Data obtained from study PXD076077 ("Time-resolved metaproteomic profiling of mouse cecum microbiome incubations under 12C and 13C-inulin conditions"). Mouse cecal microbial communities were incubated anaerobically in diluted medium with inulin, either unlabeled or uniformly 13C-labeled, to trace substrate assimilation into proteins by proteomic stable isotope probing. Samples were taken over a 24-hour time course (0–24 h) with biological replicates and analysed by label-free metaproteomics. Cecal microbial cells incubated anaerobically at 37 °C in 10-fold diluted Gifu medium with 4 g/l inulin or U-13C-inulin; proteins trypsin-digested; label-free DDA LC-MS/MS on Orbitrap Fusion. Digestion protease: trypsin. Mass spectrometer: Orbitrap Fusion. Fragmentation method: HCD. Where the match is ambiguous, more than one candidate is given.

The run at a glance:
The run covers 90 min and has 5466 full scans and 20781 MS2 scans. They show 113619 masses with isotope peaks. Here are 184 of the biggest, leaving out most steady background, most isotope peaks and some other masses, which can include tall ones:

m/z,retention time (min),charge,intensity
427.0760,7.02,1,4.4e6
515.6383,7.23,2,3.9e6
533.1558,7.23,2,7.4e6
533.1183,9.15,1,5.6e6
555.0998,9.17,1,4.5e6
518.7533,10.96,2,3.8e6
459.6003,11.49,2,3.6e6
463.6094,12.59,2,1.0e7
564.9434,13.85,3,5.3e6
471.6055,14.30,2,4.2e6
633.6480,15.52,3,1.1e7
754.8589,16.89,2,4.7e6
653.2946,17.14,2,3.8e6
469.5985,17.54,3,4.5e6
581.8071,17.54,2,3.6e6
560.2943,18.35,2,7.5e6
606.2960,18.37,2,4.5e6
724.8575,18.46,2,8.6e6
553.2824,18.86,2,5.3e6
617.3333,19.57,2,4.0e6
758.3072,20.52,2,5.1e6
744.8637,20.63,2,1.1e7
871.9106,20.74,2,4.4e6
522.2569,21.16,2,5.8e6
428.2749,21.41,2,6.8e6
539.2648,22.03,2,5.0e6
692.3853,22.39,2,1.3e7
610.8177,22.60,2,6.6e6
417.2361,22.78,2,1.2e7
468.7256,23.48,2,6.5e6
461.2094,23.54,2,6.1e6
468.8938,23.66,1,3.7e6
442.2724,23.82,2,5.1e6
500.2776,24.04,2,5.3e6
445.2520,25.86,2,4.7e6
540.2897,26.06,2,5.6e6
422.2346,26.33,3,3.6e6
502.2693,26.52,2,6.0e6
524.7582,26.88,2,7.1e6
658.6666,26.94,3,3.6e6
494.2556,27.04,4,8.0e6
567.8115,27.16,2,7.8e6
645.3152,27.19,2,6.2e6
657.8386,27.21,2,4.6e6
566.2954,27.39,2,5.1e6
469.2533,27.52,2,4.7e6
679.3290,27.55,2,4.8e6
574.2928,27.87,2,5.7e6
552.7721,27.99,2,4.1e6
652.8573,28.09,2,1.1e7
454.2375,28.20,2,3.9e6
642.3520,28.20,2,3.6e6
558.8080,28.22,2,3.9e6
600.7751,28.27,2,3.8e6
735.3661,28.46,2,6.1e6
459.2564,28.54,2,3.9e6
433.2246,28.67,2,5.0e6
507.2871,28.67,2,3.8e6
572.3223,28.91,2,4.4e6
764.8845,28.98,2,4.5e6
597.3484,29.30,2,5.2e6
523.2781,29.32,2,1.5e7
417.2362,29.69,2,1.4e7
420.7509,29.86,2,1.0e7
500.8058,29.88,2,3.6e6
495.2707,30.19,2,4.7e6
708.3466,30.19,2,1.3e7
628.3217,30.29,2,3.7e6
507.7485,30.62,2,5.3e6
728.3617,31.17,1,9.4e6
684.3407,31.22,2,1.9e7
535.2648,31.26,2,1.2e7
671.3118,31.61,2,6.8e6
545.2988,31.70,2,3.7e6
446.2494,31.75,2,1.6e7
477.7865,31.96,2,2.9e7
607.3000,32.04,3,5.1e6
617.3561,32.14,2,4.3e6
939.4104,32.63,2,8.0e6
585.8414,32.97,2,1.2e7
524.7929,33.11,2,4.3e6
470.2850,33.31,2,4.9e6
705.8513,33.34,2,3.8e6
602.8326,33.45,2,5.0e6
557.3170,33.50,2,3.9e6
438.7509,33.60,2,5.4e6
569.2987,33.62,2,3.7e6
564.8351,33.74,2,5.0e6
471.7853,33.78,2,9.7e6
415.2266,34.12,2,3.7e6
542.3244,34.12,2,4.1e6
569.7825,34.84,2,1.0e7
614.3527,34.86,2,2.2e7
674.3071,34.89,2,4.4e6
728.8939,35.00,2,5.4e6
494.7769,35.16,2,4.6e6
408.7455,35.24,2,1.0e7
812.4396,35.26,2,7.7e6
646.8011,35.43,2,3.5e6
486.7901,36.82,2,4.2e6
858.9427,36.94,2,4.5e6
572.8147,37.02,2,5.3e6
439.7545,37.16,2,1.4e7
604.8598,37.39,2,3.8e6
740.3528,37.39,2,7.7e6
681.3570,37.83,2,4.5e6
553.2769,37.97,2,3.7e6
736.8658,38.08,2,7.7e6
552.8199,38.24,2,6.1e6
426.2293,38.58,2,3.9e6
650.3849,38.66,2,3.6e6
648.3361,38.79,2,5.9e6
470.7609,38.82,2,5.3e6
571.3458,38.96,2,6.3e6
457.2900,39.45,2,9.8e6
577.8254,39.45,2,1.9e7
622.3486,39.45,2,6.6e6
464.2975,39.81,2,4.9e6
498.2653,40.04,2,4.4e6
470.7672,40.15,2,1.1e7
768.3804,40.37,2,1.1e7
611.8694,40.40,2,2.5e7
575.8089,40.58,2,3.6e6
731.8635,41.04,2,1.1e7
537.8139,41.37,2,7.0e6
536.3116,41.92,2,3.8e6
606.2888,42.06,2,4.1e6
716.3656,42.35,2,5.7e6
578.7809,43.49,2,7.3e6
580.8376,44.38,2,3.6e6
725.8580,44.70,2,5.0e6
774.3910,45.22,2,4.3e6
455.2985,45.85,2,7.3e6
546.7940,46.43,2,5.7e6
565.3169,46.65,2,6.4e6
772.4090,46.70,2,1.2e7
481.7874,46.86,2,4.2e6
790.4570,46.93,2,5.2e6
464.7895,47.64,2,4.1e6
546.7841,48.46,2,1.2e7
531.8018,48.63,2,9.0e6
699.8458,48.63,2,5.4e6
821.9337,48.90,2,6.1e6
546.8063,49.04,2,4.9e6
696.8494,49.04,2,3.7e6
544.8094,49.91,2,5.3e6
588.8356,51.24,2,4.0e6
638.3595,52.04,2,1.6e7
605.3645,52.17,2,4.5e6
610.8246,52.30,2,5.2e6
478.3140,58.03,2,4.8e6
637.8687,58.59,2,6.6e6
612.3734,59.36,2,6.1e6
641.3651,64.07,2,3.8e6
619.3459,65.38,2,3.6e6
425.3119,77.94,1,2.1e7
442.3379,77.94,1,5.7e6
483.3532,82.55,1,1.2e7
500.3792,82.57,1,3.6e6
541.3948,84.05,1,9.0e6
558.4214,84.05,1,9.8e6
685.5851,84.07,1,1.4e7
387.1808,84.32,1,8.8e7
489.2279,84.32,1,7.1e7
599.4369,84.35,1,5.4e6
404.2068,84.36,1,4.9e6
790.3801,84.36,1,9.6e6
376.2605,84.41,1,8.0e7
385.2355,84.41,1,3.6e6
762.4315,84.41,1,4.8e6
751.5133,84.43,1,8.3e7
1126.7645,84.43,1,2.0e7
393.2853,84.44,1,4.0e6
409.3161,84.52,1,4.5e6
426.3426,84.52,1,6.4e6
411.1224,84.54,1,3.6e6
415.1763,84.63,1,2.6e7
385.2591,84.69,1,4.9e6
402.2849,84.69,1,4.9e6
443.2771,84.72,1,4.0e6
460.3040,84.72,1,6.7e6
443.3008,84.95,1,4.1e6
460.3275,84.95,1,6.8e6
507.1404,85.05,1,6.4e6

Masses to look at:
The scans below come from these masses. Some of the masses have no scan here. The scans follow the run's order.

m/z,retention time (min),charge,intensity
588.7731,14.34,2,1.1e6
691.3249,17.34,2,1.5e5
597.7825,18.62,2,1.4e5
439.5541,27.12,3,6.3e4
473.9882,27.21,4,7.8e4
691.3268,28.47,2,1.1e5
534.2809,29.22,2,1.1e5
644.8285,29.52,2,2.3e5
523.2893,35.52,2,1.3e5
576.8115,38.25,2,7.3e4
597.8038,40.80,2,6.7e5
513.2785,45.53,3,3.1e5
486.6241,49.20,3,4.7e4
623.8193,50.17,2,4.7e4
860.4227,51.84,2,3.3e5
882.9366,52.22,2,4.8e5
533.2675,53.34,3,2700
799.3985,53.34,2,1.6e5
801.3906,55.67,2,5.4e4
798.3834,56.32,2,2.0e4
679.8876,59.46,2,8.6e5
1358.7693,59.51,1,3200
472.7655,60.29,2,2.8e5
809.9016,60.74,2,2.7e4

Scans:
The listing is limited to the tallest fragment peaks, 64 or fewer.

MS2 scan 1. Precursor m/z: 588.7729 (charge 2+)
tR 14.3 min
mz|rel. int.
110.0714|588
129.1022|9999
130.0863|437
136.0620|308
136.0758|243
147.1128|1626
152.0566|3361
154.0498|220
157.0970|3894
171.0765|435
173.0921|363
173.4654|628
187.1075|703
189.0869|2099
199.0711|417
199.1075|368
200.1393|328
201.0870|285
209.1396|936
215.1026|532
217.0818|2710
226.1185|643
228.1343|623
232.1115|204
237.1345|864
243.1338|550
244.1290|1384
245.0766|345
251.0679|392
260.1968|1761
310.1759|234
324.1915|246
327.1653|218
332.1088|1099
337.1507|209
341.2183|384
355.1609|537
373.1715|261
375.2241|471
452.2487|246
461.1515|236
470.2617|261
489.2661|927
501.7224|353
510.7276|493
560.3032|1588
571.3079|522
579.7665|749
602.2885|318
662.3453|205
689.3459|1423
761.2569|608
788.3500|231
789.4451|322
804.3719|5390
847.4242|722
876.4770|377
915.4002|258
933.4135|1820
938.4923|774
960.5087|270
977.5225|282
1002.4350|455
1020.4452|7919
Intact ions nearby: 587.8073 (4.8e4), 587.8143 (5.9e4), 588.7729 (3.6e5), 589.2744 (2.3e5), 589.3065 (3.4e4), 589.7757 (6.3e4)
Peak labels: 147.1128 y_1, 260.1968 y_2, 375.2241 y_3, 489.2661 y_4, 560.3032 y_5, 689.3459 y_6, 804.3719 y_7, 933.4135 y_8, 1020.4452 y_9, 510.7276 y_9++, 157.0970 b_2, 244.1290 b_3, 373.1715 b_4, 130.0863 y_1-NH3, 915.4002 y_8-H2O, 1002.4350 y_9-H2O, 501.7224 y_9-H2O++, 226.1185 b_3-H2O, 355.1609 b_4-H2O, 129.1022 a_2, 579.7665 prec-H2O++, 173.0921 internal EA-CO, 187.1075 internal VS, 189.0869 internal SE-CO, 199.0711 internal SE-H2O, 201.0870 internal EA, 217.0818 internal SE, 245.0766 internal ED, 332.1088 internal SED, 461.1515 internal SEDE
Sequence: GVSEDEANDIK
Estimated confidence: 99%

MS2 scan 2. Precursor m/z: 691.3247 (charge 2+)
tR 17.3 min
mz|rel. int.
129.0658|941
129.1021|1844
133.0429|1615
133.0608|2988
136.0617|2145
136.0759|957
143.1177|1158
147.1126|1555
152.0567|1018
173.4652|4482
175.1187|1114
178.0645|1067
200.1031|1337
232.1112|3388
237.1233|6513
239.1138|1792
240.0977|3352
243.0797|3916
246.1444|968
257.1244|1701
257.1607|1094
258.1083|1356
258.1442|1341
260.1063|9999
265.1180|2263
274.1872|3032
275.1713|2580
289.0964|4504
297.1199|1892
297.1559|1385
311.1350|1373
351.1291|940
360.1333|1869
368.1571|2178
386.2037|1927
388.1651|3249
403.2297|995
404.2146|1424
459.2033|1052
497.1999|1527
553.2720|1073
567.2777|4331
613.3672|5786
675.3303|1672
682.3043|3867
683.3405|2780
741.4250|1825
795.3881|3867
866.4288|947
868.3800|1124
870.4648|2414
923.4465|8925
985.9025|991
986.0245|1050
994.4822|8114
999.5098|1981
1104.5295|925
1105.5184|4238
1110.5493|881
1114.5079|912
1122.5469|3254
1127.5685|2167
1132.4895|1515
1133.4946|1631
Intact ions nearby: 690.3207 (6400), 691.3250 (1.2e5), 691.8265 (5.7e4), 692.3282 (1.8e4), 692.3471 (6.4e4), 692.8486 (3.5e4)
Peak labels: none
Sequence: no confident match

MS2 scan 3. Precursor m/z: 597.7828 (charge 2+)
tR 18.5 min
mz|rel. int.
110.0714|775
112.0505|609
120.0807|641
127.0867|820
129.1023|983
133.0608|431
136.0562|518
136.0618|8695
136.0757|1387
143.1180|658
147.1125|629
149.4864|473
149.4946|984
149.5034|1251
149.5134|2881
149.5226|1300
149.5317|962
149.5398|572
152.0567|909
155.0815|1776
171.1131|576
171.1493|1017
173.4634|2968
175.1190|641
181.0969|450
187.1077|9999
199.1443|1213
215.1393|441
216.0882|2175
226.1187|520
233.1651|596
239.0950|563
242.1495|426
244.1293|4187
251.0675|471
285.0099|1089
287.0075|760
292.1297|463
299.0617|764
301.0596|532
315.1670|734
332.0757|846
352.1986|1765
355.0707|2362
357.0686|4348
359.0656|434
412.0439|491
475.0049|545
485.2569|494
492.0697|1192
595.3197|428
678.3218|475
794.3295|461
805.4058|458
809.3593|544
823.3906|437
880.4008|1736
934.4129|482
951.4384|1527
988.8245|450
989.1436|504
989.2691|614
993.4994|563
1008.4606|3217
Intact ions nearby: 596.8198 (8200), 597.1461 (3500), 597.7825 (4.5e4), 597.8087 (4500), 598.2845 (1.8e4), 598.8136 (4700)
Peak labels: 187.1077 y_2, 244.1293 y_3, 315.1670 y_4, 215.1393 b_2, 352.1986 b_3, 678.3218 b_6, 809.3593 b_7, 880.4008 b_8, 951.4384 b_9, 1008.4606 b_10, 226.1187 y_3-H2O, 934.4129 b_9-NH3, 110.0714 imm. H
Sequence: TLHPDNMAAGPA
Estimated confidence: 99%

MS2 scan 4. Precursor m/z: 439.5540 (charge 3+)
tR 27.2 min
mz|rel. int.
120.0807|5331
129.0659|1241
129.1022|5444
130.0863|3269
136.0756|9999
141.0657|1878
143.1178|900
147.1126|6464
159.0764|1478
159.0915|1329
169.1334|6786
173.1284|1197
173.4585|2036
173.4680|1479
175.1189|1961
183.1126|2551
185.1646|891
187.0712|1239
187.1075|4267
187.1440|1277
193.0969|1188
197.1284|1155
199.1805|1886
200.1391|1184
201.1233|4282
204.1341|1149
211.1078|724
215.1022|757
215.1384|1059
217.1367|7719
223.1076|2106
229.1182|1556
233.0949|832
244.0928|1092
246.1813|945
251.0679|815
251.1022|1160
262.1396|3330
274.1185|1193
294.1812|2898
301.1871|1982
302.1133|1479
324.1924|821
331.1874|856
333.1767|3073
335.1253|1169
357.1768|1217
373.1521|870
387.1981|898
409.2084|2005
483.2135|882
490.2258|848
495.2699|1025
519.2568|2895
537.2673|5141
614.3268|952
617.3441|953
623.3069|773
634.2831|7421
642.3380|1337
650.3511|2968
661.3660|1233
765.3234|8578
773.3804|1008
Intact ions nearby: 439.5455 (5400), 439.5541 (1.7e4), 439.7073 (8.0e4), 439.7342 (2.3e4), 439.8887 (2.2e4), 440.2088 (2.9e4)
Peak labels: 147.1126 y_1, 262.1396 y_2, 409.2084 y_3, 623.3069 y_11++, 187.0712 b_2, 244.0928 b_3, 129.1022 y_1-H2O, 130.0863 y_1-NH3, 519.2568 b_10-H2O++, 159.0764 a_2, 120.0807 imm. F
Sequence: ADGEHATLIFDK
Estimated confidence: 98%

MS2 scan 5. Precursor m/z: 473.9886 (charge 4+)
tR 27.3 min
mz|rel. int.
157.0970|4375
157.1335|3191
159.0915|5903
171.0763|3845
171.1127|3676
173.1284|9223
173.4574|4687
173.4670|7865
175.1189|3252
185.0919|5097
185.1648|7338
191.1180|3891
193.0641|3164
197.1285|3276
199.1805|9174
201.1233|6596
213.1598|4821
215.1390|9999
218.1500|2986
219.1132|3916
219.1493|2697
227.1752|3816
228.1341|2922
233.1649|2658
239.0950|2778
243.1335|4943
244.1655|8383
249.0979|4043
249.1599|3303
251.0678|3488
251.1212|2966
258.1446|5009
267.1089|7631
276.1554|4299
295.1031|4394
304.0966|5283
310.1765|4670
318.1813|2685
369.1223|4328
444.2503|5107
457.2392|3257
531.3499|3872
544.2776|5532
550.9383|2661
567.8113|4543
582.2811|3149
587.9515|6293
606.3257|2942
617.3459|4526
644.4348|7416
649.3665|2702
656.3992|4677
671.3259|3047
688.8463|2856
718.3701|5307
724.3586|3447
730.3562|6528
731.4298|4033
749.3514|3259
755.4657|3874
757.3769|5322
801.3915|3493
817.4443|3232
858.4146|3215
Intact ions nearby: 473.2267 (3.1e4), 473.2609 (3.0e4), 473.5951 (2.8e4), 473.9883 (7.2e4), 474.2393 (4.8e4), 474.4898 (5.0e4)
Peak labels: 276.1554 y_2, 688.8463 y_11++, 757.3769 y_12++, 550.9383 y_13+++, 243.1335 b_2, 671.3259 b_11++, 258.1446 y_2-H2O, 215.1390 a_2
Sequence: IEHHAILHTC[+57.0215]EYLEK
Estimated confidence: 65%
Not ruled out: AGVLESYKDAQWAYYK isolated at M+1, probability 15%; anything else, probability 20%
The evidence is split between these peptides.

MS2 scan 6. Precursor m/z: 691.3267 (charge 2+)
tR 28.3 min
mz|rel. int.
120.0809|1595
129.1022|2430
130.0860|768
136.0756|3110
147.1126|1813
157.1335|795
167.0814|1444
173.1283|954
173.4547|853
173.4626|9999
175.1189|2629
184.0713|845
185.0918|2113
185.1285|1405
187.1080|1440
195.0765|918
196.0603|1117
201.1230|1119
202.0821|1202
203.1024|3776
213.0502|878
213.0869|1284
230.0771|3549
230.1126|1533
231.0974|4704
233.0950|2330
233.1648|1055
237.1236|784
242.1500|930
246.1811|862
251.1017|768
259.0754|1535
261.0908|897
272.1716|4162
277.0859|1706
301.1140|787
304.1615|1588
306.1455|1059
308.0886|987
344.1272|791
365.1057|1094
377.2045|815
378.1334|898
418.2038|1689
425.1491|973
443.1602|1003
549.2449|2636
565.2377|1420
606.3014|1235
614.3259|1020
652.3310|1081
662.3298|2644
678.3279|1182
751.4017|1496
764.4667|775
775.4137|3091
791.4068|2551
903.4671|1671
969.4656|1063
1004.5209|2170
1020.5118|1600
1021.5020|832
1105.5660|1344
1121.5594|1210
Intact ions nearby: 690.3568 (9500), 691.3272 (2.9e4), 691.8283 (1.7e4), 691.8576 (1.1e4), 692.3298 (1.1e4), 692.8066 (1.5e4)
Peak labels: 175.1189 y_1, 304.1615 y_2, 418.2038 y_3, 549.2449 y_4, 662.3298 y_5, 775.4137 y_6, 903.4671 y_7, 1004.5209 y_8, 1105.5660 y_9, 277.0859 b_2, 378.1334 b_3, 213.0869 b_2-CH4SO, 259.0754 b_2-H2O
Sequence: EM[+15.9949]TTQLIMNER
Estimated confidence: 99%

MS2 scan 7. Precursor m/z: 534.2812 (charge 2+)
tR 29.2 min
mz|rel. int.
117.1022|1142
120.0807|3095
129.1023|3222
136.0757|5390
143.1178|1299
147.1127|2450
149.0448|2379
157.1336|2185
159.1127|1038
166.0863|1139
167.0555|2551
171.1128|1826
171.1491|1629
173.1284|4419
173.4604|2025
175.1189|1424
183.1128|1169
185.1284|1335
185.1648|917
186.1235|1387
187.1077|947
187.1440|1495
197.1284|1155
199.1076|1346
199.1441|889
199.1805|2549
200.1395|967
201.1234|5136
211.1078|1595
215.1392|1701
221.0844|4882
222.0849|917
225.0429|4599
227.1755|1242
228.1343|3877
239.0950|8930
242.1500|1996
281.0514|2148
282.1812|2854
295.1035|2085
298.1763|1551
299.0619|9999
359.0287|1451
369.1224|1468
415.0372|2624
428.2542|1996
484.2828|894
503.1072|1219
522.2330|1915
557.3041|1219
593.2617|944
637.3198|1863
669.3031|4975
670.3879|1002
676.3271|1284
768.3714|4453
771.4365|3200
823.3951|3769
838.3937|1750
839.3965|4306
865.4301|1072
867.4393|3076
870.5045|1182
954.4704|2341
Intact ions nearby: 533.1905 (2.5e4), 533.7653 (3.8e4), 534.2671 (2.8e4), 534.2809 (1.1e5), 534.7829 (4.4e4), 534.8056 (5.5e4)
Peak labels: 147.1127 y_1, 522.2330 y_4, 669.3031 y_5, 768.3714 y_6, 867.4393 y_7, 954.4704 y_8, 201.1234 b_2, 129.1023 y_1-H2O, 183.1128 b_2-H2O, 282.1812 b_3-H2O, 173.1284 a_2, 120.0807 imm. F
Sequence: LSVVFC[+57.0215]NTK
Estimated confidence: 98%

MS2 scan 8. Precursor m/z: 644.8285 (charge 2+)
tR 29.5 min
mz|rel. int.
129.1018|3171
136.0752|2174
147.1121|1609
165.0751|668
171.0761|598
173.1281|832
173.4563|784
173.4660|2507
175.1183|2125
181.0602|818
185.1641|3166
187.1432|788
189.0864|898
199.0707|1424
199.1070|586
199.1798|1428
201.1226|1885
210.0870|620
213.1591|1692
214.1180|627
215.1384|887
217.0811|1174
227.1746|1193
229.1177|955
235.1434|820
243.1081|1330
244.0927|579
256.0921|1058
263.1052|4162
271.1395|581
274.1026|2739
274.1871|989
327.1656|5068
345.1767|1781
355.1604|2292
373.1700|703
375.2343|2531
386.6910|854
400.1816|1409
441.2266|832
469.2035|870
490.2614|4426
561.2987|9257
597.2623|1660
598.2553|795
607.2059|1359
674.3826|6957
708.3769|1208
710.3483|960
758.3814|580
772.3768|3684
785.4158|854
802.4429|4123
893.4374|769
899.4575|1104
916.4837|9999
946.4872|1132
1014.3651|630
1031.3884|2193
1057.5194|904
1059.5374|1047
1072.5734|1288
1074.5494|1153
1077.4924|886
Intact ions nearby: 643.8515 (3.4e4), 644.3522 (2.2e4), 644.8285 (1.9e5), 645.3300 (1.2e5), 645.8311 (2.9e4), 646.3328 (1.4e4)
Peak labels: 175.1183 y_1, 274.1871 y_2, 375.2343 y_3, 490.2614 y_4, 561.2987 y_5, 674.3826 y_6, 802.4429 y_7, 916.4837 y_8, 1072.5734 y_10, 217.0811 b_2, 274.1026 b_3, 373.1700 b_4, 785.4158 y_7-NH3, 899.4575 y_8-NH3, 199.0707 b_2-H2O, 256.0921 b_3-H2O, 355.1604 b_4-H2O, 469.2035 b_5-H2O, 597.2623 b_6-H2O, 710.3483 b_7-H2O, 189.0864 a_2, 345.1767 a_4, 173.1281 internal TV-CO, 201.1226 internal TV, 214.1180 internal VN, 243.1081 internal NQ, 271.1395 internal GVN
Sequence: ESGVNQLADTVR
Estimated confidence: 99%

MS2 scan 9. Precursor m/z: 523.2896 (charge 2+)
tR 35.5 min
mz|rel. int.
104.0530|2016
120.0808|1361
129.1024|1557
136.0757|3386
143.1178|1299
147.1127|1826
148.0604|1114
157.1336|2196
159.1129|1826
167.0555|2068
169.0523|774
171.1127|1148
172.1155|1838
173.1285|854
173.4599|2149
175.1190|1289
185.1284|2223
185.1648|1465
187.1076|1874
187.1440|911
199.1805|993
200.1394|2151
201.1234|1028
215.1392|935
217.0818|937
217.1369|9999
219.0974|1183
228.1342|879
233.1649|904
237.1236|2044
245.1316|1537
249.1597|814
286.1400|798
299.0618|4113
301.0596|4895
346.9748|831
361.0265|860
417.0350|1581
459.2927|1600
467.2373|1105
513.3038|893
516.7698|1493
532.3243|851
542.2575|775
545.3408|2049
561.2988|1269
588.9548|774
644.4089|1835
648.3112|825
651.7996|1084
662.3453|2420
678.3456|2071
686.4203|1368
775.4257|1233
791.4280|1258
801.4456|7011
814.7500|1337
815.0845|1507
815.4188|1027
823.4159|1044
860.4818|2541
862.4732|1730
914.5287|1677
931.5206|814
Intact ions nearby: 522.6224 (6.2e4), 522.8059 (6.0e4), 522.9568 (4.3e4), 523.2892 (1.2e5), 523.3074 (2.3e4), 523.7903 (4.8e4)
Peak labels: 147.1127 y_1, 459.2927 y_5, 686.4203 y_7, 801.4456 y_8, 914.5287 y_9, 245.1316 b_2, 129.1024 y_1-H2O, 217.1369 a_2, 104.0530 imm. M
Sequence: MIDNLGAAIK
Estimated confidence: 99%

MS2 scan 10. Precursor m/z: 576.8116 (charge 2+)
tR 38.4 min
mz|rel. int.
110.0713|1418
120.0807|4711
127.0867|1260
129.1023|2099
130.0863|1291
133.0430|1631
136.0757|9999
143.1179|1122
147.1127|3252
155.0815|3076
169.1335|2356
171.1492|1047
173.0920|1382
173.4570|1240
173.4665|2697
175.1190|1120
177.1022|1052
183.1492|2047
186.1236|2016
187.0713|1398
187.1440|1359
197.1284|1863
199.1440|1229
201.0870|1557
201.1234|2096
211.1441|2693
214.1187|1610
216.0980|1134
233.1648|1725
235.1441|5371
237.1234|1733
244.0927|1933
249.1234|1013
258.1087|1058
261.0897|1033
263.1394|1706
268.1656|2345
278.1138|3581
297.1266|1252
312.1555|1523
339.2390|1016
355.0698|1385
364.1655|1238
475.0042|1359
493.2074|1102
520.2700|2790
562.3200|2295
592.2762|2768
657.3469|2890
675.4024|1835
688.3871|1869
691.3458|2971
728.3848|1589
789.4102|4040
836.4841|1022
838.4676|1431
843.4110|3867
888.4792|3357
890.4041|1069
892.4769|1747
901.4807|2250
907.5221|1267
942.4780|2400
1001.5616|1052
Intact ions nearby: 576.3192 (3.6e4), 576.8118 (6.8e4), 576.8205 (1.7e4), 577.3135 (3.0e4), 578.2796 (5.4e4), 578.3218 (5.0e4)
Peak labels: 175.1190 y_1, 657.3469 y_5, 728.3848 y_6, 843.4110 y_7, 942.4780 y_8, 520.2700 y_9++, 211.1441 b_2, 183.1492 a_2
Sequence: IPVDAPWQAR
Estimated confidence: 90%

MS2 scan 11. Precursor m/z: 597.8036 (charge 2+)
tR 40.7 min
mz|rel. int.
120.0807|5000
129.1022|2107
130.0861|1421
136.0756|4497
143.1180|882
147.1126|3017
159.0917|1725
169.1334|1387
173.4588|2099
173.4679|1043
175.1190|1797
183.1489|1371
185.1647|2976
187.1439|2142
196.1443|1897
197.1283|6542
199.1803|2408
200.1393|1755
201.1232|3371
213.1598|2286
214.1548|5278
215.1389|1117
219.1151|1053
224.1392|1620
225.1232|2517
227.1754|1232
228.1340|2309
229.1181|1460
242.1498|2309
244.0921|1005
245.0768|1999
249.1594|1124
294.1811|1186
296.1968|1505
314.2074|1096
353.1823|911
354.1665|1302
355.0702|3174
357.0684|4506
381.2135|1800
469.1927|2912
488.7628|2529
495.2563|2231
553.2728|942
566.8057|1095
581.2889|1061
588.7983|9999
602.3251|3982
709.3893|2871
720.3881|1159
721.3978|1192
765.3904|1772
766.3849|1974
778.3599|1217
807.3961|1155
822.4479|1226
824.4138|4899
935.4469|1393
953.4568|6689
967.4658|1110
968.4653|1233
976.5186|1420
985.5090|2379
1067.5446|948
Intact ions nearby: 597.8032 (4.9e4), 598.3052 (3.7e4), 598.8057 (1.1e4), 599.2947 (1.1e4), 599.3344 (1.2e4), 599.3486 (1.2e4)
Peak labels: 147.1126 y_1, 294.1811 y_2, 381.2135 y_3, 495.2563 y_4, 709.3893 y_6, 824.4138 y_7, 953.4568 y_8, 242.1498 b_2, 129.1022 y_1-H2O, 130.0861 y_1-NH3, 935.4469 y_8-H2O, 224.1392 b_2-H2O, 225.1232 b_2-NH3, 353.1823 b_3-H2O, 354.1665 b_3-NH3, 469.1927 b_4-NH3, 581.2889 b_5-H2O, 214.1548 a_2, 588.7983 prec-H2O++, 187.1439 internal IT-CO, 197.1283 internal IT-H2O, 201.1232 internal DI-CO, 215.1389 internal IT, 229.1181 internal DI, 245.0768 internal ED, 120.0807 imm. F
Sequence: QLEDITNSFK
Estimated confidence: 99%

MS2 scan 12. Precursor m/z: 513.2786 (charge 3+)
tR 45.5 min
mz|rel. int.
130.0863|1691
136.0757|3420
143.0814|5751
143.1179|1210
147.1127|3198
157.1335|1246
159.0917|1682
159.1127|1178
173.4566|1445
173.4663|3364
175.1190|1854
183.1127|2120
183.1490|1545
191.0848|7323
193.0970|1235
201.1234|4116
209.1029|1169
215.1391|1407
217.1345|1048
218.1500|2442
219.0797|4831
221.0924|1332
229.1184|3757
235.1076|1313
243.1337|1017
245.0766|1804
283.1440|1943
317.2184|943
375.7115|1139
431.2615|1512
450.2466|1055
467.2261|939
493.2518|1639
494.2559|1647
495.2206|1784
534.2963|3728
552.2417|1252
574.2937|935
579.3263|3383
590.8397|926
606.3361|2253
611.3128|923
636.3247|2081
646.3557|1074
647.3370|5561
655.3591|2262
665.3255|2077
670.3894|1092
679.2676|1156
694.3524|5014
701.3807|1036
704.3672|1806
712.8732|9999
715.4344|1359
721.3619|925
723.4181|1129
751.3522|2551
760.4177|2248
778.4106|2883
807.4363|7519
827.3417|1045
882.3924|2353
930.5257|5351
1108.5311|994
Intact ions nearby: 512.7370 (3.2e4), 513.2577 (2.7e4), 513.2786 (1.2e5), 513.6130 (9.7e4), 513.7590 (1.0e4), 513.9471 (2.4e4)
Peak labels: 147.1127 y_1, 218.1500 y_2, 317.2184 y_3, 159.1127 y_3++, 431.2615 y_4, 647.3370 y_6, 760.4177 y_7, 930.5257 y_9, 534.2963 y_10++, 590.8397 y_11++, 655.3591 y_12++, 712.8732 y_13++, 229.1184 b_2, 665.3255 b_6, 778.4106 b_7, 611.3128 b_11++, 130.0863 y_1-NH3, 646.3557 y_12-H2O++, 201.1234 a_2, 495.2206 internal DELH
Sequence: LDELHGLLSENVAK
Estimated confidence: 99%

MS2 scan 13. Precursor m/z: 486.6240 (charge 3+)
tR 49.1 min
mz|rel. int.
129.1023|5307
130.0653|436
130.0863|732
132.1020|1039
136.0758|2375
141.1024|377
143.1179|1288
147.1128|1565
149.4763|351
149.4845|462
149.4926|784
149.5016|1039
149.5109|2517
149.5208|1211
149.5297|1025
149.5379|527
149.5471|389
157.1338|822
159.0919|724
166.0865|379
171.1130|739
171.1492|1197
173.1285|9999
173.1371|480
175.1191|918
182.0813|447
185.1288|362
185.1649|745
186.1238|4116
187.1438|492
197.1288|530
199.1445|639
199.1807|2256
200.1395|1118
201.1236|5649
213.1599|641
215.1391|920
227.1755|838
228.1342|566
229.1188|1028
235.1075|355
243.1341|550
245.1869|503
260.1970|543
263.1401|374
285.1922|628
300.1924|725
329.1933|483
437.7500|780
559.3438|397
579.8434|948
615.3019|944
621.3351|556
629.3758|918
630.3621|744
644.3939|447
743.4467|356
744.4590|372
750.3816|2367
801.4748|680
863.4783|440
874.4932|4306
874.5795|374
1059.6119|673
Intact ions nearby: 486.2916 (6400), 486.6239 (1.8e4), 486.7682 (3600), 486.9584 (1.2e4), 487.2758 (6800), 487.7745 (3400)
Peak labels: 147.1128 y_1, 260.1970 y_2, 187.1438 y_3++, 874.4932 y_8, 437.7500 y_8++, 1059.6119 y_10, 579.8434 y_11++, 629.3758 y_12++, 201.1236 b_2, 300.1924 b_3, 129.1023 y_1-H2O, 130.0863 y_1-NH3, 173.1285 a_2, 285.1922 internal VGK, 615.3019 internal PAAMML
Sequence: SLVVGKPAAMMLIK
Estimated confidence: 90%

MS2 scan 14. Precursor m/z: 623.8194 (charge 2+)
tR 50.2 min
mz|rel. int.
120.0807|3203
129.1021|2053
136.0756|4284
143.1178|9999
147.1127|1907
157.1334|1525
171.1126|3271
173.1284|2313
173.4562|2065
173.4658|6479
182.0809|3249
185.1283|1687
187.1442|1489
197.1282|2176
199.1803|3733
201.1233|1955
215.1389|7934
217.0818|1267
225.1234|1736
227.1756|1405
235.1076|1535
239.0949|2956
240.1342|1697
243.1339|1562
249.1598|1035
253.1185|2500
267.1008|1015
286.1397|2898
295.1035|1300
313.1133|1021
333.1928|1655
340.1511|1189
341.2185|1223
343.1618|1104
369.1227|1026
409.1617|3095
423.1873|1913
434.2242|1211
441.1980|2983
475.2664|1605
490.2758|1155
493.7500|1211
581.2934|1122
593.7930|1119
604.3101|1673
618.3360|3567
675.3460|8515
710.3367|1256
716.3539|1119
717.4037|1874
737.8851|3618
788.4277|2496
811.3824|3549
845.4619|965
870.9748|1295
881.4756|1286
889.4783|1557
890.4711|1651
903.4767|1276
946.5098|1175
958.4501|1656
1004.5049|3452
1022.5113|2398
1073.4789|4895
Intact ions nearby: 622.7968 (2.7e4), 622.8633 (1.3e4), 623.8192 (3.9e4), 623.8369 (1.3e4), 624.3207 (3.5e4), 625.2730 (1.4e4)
Peak labels: 147.1127 y_1, 333.1928 y_2, 475.2664 y_4, 604.3101 y_5, 675.3460 y_6, 788.4277 y_7, 889.4783 y_8, 1004.5049 y_9, 243.1339 b_2, 129.1021 y_1-H2O, 493.7500 y_9-H2O++, 225.1234 b_2-H2O, 340.1511 b_3-H2O, 441.1980 b_4-H2O, 215.1389 a_2, 343.1618 internal AEAA
Sequence: ELDTLAEAAWK
Estimated confidence: 99%

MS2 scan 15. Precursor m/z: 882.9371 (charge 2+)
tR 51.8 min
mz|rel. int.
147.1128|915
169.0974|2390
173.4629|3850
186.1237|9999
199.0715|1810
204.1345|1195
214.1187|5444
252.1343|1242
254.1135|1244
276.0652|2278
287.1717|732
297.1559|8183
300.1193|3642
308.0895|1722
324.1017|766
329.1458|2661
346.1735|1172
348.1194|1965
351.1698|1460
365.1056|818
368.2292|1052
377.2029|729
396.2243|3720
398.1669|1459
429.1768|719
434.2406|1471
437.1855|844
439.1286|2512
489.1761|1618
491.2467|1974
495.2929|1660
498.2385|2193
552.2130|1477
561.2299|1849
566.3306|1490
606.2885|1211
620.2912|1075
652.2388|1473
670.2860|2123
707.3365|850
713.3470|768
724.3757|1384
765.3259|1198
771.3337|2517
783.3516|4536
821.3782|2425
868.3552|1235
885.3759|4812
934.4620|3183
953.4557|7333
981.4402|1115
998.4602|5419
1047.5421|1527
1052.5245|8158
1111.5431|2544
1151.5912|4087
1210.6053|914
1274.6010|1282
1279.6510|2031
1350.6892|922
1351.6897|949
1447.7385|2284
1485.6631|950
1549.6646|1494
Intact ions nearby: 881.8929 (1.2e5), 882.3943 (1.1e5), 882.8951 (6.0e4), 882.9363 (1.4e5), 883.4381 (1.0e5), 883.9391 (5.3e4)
Peak labels: 147.1128 y_1, 377.2029 y_3, 491.2467 y_4, 1052.5245 y_9, 1151.5912 y_10, 1279.6510 y_11, 1350.6892 y_12, 1447.7385 y_13, 724.3757 y_13++, 713.3470 b_7, 199.0715 b_2-H2O, 300.1193 b_3-H2O, 297.1559 internal PAQ, 396.2243 internal PAQV, 1351.6897 y_12 M+1
Sequence: DTTPAQVIAVYN[+0.9840]NTEK
Estimated confidence: 35%
Not ruled out: DTTPAQIVAVYN[+0.9840]NTEK, probability 35%; anything else, probability 30%
The order of two neighbouring residues is in doubt.

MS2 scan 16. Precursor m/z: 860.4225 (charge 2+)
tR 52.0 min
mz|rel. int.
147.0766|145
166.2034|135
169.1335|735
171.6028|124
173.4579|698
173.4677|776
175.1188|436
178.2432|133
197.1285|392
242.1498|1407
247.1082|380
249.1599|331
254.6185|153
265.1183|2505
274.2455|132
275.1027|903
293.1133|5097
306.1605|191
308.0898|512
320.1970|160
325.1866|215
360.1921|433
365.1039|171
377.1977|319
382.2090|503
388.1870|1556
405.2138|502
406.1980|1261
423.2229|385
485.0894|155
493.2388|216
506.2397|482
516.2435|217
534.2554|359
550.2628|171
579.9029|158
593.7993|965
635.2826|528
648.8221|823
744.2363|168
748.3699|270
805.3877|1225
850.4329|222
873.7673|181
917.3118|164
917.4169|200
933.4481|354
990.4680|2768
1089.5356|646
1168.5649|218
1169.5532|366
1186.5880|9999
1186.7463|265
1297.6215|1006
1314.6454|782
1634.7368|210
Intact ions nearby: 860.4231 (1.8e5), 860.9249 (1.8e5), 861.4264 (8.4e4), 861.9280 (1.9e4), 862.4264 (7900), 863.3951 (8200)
Peak labels: none
Sequence: unidentified

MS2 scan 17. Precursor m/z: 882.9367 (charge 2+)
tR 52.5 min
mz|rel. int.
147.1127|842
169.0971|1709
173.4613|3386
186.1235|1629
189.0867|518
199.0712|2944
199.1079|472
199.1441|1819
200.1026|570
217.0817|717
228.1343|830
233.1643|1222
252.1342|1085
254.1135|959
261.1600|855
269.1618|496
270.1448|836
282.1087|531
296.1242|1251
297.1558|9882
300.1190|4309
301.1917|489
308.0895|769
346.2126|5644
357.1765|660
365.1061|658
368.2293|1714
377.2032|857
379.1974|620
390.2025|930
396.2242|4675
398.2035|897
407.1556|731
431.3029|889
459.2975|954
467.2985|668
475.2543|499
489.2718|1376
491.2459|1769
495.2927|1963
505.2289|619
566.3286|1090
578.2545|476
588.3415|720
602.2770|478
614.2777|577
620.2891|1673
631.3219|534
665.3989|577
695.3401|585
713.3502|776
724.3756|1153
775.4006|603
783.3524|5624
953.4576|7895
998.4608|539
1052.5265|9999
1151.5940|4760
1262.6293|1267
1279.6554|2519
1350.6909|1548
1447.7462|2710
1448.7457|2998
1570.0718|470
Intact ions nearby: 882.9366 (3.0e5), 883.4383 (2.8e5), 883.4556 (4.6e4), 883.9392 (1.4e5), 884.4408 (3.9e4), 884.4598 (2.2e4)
Peak labels: 147.1127 y_1, 377.2032 y_3, 491.2459 y_4, 1052.5265 y_9, 1151.5940 y_10, 1279.6554 y_11, 1350.6909 y_12, 1447.7462 y_13, 724.3756 y_13++, 217.0817 b_2, 614.2777 b_6, 713.3502 b_7, 1262.6293 y_11-NH3, 631.3219 y_11-H2O++, 199.0712 b_2-H2O, 300.1190 b_3-H2O, 695.3401 b_7-H2O, 189.0867 a_2, 252.1342 internal TPA-H2O, 270.1448 internal TPA, 297.1558 internal PAQ, 396.2242 internal PAQV, 398.2035 internal TPAQ, 1448.7457 y_13 M+1
Sequence: DTTPAQVIAVYN[+0.9840]NTEK
Estimated confidence: 65%
Not ruled out: DTTPAQIVAVYN[+0.9840]NTEK, probability 10%; anything else, probability 25%
The order of two neighbouring residues is in doubt.

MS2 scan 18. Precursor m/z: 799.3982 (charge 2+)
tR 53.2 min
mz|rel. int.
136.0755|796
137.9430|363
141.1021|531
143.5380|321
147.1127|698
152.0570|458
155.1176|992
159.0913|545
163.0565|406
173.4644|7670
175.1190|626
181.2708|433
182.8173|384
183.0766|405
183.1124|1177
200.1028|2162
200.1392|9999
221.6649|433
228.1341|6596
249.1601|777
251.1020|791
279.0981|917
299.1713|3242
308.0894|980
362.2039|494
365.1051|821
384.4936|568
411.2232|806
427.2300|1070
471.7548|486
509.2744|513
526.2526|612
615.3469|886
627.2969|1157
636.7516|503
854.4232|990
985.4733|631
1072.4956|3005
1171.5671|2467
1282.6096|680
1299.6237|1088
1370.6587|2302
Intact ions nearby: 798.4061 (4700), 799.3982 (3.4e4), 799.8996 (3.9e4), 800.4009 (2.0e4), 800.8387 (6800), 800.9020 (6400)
Peak labels: 147.1127 y_1, 411.2232 y_3, 526.2526 y_4, 627.2969 y_5, 985.4733 y_8, 1072.4956 y_9, 1171.5671 y_10, 1299.6237 y_11, 1370.6587 y_12, 228.1341 b_2, 299.1713 b_3, 427.2300 b_4, 509.2744 b_5-NH3, 200.1392 a_2, 200.1028 internal AQ, 251.1020 internal DY-CO, 279.0981 internal DY, 136.0755 imm. Y
Sequence: NIAQVSINMTDYTK
Estimated confidence: 99%

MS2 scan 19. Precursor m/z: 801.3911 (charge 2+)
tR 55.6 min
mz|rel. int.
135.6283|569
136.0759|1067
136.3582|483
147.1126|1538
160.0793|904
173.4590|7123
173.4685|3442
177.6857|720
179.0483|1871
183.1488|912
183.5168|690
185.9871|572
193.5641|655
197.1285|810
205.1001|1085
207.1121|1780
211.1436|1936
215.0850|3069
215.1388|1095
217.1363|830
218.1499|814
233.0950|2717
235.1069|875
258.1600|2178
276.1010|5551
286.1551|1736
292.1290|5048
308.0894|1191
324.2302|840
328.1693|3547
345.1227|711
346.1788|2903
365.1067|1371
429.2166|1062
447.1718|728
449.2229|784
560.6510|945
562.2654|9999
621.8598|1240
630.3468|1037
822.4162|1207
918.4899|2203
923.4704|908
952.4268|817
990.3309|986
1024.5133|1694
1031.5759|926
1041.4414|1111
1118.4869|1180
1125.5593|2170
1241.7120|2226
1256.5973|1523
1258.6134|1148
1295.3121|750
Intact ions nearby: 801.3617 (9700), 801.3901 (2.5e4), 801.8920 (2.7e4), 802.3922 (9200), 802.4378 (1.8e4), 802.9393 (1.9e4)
Peak labels: 147.1126 y_1, 218.1499 y_2, 562.2654 y_5, 822.4162 y_7, 923.4704 y_8, 1024.5133 y_9, 1125.5593 y_10, 1256.5973 y_11, 233.0950 b_2, 346.1788 b_3, 215.0850 b_2-H2O, 328.1693 b_3-H2O, 205.1001 a_2, 345.1227 internal PC[+57.0215]S
Sequence: MTIMTTTFIPC[+57.0215]SAK
Estimated confidence: 99%

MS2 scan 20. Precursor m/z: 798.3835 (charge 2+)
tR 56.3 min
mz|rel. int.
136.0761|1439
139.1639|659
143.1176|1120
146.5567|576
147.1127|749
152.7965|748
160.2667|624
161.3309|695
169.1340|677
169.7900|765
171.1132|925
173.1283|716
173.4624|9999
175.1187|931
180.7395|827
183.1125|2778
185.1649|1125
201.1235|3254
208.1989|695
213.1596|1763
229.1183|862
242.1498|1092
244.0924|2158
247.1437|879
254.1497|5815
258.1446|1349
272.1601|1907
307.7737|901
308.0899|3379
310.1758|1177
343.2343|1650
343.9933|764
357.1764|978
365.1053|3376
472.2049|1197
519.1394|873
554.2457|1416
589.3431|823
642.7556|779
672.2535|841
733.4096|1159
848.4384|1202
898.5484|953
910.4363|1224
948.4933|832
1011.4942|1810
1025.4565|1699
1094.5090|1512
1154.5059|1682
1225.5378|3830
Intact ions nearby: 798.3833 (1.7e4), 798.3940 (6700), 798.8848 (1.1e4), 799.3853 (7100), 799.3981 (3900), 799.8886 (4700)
Peak labels: 147.1127 y_1, 310.1758 y_2, 554.2457 y_4, 910.4363 y_7, 1025.4565 y_8, 1154.5059 y_9, 1225.5378 y_10, 201.1235 b_2, 272.1601 b_3, 183.1125 b_2-H2O, 254.1497 b_3-H2O, 173.1283 a_2, 242.1498 internal AVA, 258.1446 internal SAV, 136.0761 imm. Y
Sequence: LSAVAEDLGWEDYK
Estimated confidence: 99%

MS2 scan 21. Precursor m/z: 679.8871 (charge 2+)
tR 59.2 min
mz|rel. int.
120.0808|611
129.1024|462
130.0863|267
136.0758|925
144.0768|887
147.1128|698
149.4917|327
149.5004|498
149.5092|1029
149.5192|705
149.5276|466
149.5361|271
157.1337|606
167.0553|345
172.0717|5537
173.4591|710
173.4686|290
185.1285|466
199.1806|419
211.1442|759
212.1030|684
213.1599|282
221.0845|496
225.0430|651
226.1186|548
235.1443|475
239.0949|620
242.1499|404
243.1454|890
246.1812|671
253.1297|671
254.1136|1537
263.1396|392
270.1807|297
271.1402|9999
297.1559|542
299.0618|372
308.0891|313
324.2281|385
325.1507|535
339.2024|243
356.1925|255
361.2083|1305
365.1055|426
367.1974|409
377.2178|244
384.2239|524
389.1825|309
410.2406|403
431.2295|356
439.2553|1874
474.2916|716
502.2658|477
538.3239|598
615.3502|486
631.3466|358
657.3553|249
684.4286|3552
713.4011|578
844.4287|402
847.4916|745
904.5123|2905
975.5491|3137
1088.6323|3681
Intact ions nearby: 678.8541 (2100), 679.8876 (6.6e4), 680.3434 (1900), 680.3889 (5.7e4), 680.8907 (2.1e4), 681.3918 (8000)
Peak labels: 147.1128 y_1, 246.1812 y_2, 361.2083 y_3, 474.2916 y_4, 684.4286 y_6, 847.4916 y_7, 904.5123 y_8, 975.5491 y_9, 1088.6323 y_10, 172.0717 b_2, 271.1402 b_3, 384.2239 b_4, 129.1024 y_1-H2O, 130.0863 y_1-NH3, 253.1297 b_3-H2O, 254.1136 b_3-NH3, 367.1974 b_4-NH3, 144.0768 a_2, 243.1454 a_3, 157.1337 internal LA-CO, 185.1285 internal LA, 211.1442 internal PL, 213.1599 internal VL, 242.1499 internal LAG, 270.1807 internal GVL, 324.2281 internal PLI, 389.1825 internal AGYP, 431.2295 internal GYPL, 439.2553 internal PLID, 538.3239 internal PLIDV, 136.0758 imm. Y
Sequence: NGVLAGYPLIDVK
Estimated confidence: 99%

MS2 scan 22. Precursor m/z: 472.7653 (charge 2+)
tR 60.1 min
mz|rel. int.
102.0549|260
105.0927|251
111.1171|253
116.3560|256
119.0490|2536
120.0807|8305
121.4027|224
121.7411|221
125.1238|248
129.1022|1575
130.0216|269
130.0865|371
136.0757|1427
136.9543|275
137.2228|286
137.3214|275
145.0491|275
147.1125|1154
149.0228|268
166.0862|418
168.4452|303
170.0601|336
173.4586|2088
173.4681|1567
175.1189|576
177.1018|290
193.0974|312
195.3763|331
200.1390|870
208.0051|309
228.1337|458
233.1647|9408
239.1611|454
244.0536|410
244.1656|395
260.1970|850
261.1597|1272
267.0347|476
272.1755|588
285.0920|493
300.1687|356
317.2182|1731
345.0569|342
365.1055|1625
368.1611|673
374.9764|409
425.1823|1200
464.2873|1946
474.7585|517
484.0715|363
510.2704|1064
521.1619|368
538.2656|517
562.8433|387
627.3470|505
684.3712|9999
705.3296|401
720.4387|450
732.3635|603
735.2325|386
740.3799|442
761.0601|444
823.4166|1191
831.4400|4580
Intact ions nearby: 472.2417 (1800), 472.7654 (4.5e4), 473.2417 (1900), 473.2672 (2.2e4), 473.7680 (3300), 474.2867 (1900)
Peak labels: 147.1125 y_1, 260.1970 y_2, 317.2182 y_3, 464.2873 y_4, 627.3470 y_5, 684.3712 y_6, 831.4400 y_7, 261.1597 b_2, 129.1022 y_1-H2O, 130.0865 y_1-NH3, 300.1687 b_3-H2O, 233.1647 a_2, 368.1611 internal FGY, 425.1823 internal GYFG, 120.0807 imm. F, 136.0757 imm. Y
Sequence: LFGYFGLK
Estimated confidence: 99%

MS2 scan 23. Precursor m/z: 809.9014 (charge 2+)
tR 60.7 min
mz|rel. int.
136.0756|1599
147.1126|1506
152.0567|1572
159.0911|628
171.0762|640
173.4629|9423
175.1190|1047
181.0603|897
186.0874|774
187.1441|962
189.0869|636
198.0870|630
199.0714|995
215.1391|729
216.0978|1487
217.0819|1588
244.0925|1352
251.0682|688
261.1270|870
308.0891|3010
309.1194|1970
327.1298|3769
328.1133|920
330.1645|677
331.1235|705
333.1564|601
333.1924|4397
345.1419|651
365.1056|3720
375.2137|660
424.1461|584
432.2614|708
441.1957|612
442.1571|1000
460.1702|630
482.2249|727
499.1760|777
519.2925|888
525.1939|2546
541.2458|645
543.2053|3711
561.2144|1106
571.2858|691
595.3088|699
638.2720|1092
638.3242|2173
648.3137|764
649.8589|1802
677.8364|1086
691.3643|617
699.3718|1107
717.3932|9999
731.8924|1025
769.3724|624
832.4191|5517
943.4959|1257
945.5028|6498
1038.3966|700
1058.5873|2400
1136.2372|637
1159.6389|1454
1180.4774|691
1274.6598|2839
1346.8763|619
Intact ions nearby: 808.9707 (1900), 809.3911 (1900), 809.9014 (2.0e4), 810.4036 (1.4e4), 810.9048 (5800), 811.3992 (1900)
Peak labels: 147.1126 y_1, 333.1924 y_2, 432.2614 y_3, 519.2925 y_4, 717.3932 y_6, 832.4191 y_7, 945.5028 y_8, 1058.5873 y_9, 1159.6389 y_10, 1274.6598 y_11, 217.0819 b_2, 345.1419 b_3, 460.1702 b_4, 561.2144 b_5, 199.0714 b_2-H2O, 327.1298 b_3-H2O, 328.1133 b_3-NH3, 442.1571 b_4-H2O, 543.2053 b_5-H2O, 769.3724 b_7-H2O, 189.0869 a_2, 187.1441 internal TL-CO, 198.0870 internal SQ-H2O, 215.1391 internal TL, 216.0978 internal SQ, 244.0925 internal QD, 330.1645 internal DTL, 331.1235 internal SQD, 571.2858 internal PTSVW, 159.0911 imm. W
Sequence: ESQDTLLDPTSVWK
Estimated confidence: 99%

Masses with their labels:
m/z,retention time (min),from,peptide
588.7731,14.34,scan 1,GVSEDEANDIK
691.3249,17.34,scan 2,unknown
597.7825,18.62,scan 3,TLHPDNMAAGPA
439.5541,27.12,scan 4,ADGEHATLIFDK
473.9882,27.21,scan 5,IEHHAILHTC[+57.0215]EYLEK (uncertain)
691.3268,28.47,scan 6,EM[+15.9949]TTQLIMNER
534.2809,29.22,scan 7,LSVVFC[+57.0215]NTK
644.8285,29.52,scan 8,ESGVNQLADTVR
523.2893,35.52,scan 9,MIDNLGAAIK
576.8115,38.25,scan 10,IPVDAPWQAR
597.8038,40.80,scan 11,QLEDITNSFK
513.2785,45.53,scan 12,LDELHGLLSENVAK
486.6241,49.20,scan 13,SLVVGKPAAMMLIK
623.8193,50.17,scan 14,ELDTLAEAAWK
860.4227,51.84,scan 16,unknown
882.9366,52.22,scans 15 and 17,DTTPAQVIAVYN[+0.9840]NTEK (uncertain)
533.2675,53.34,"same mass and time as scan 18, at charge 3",NIAQVSINMTDYTK
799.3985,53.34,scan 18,NIAQVSINMTDYTK
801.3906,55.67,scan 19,MTIMTTTFIPC[+57.0215]SAK
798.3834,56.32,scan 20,LSAVAEDLGWEDYK
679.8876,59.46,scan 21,NGVLAGYPLIDVK
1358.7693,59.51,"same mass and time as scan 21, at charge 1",NGVLAGYPLIDVK
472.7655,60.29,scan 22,LFGYFGLK
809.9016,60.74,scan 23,ESQDTLLDPTSVWK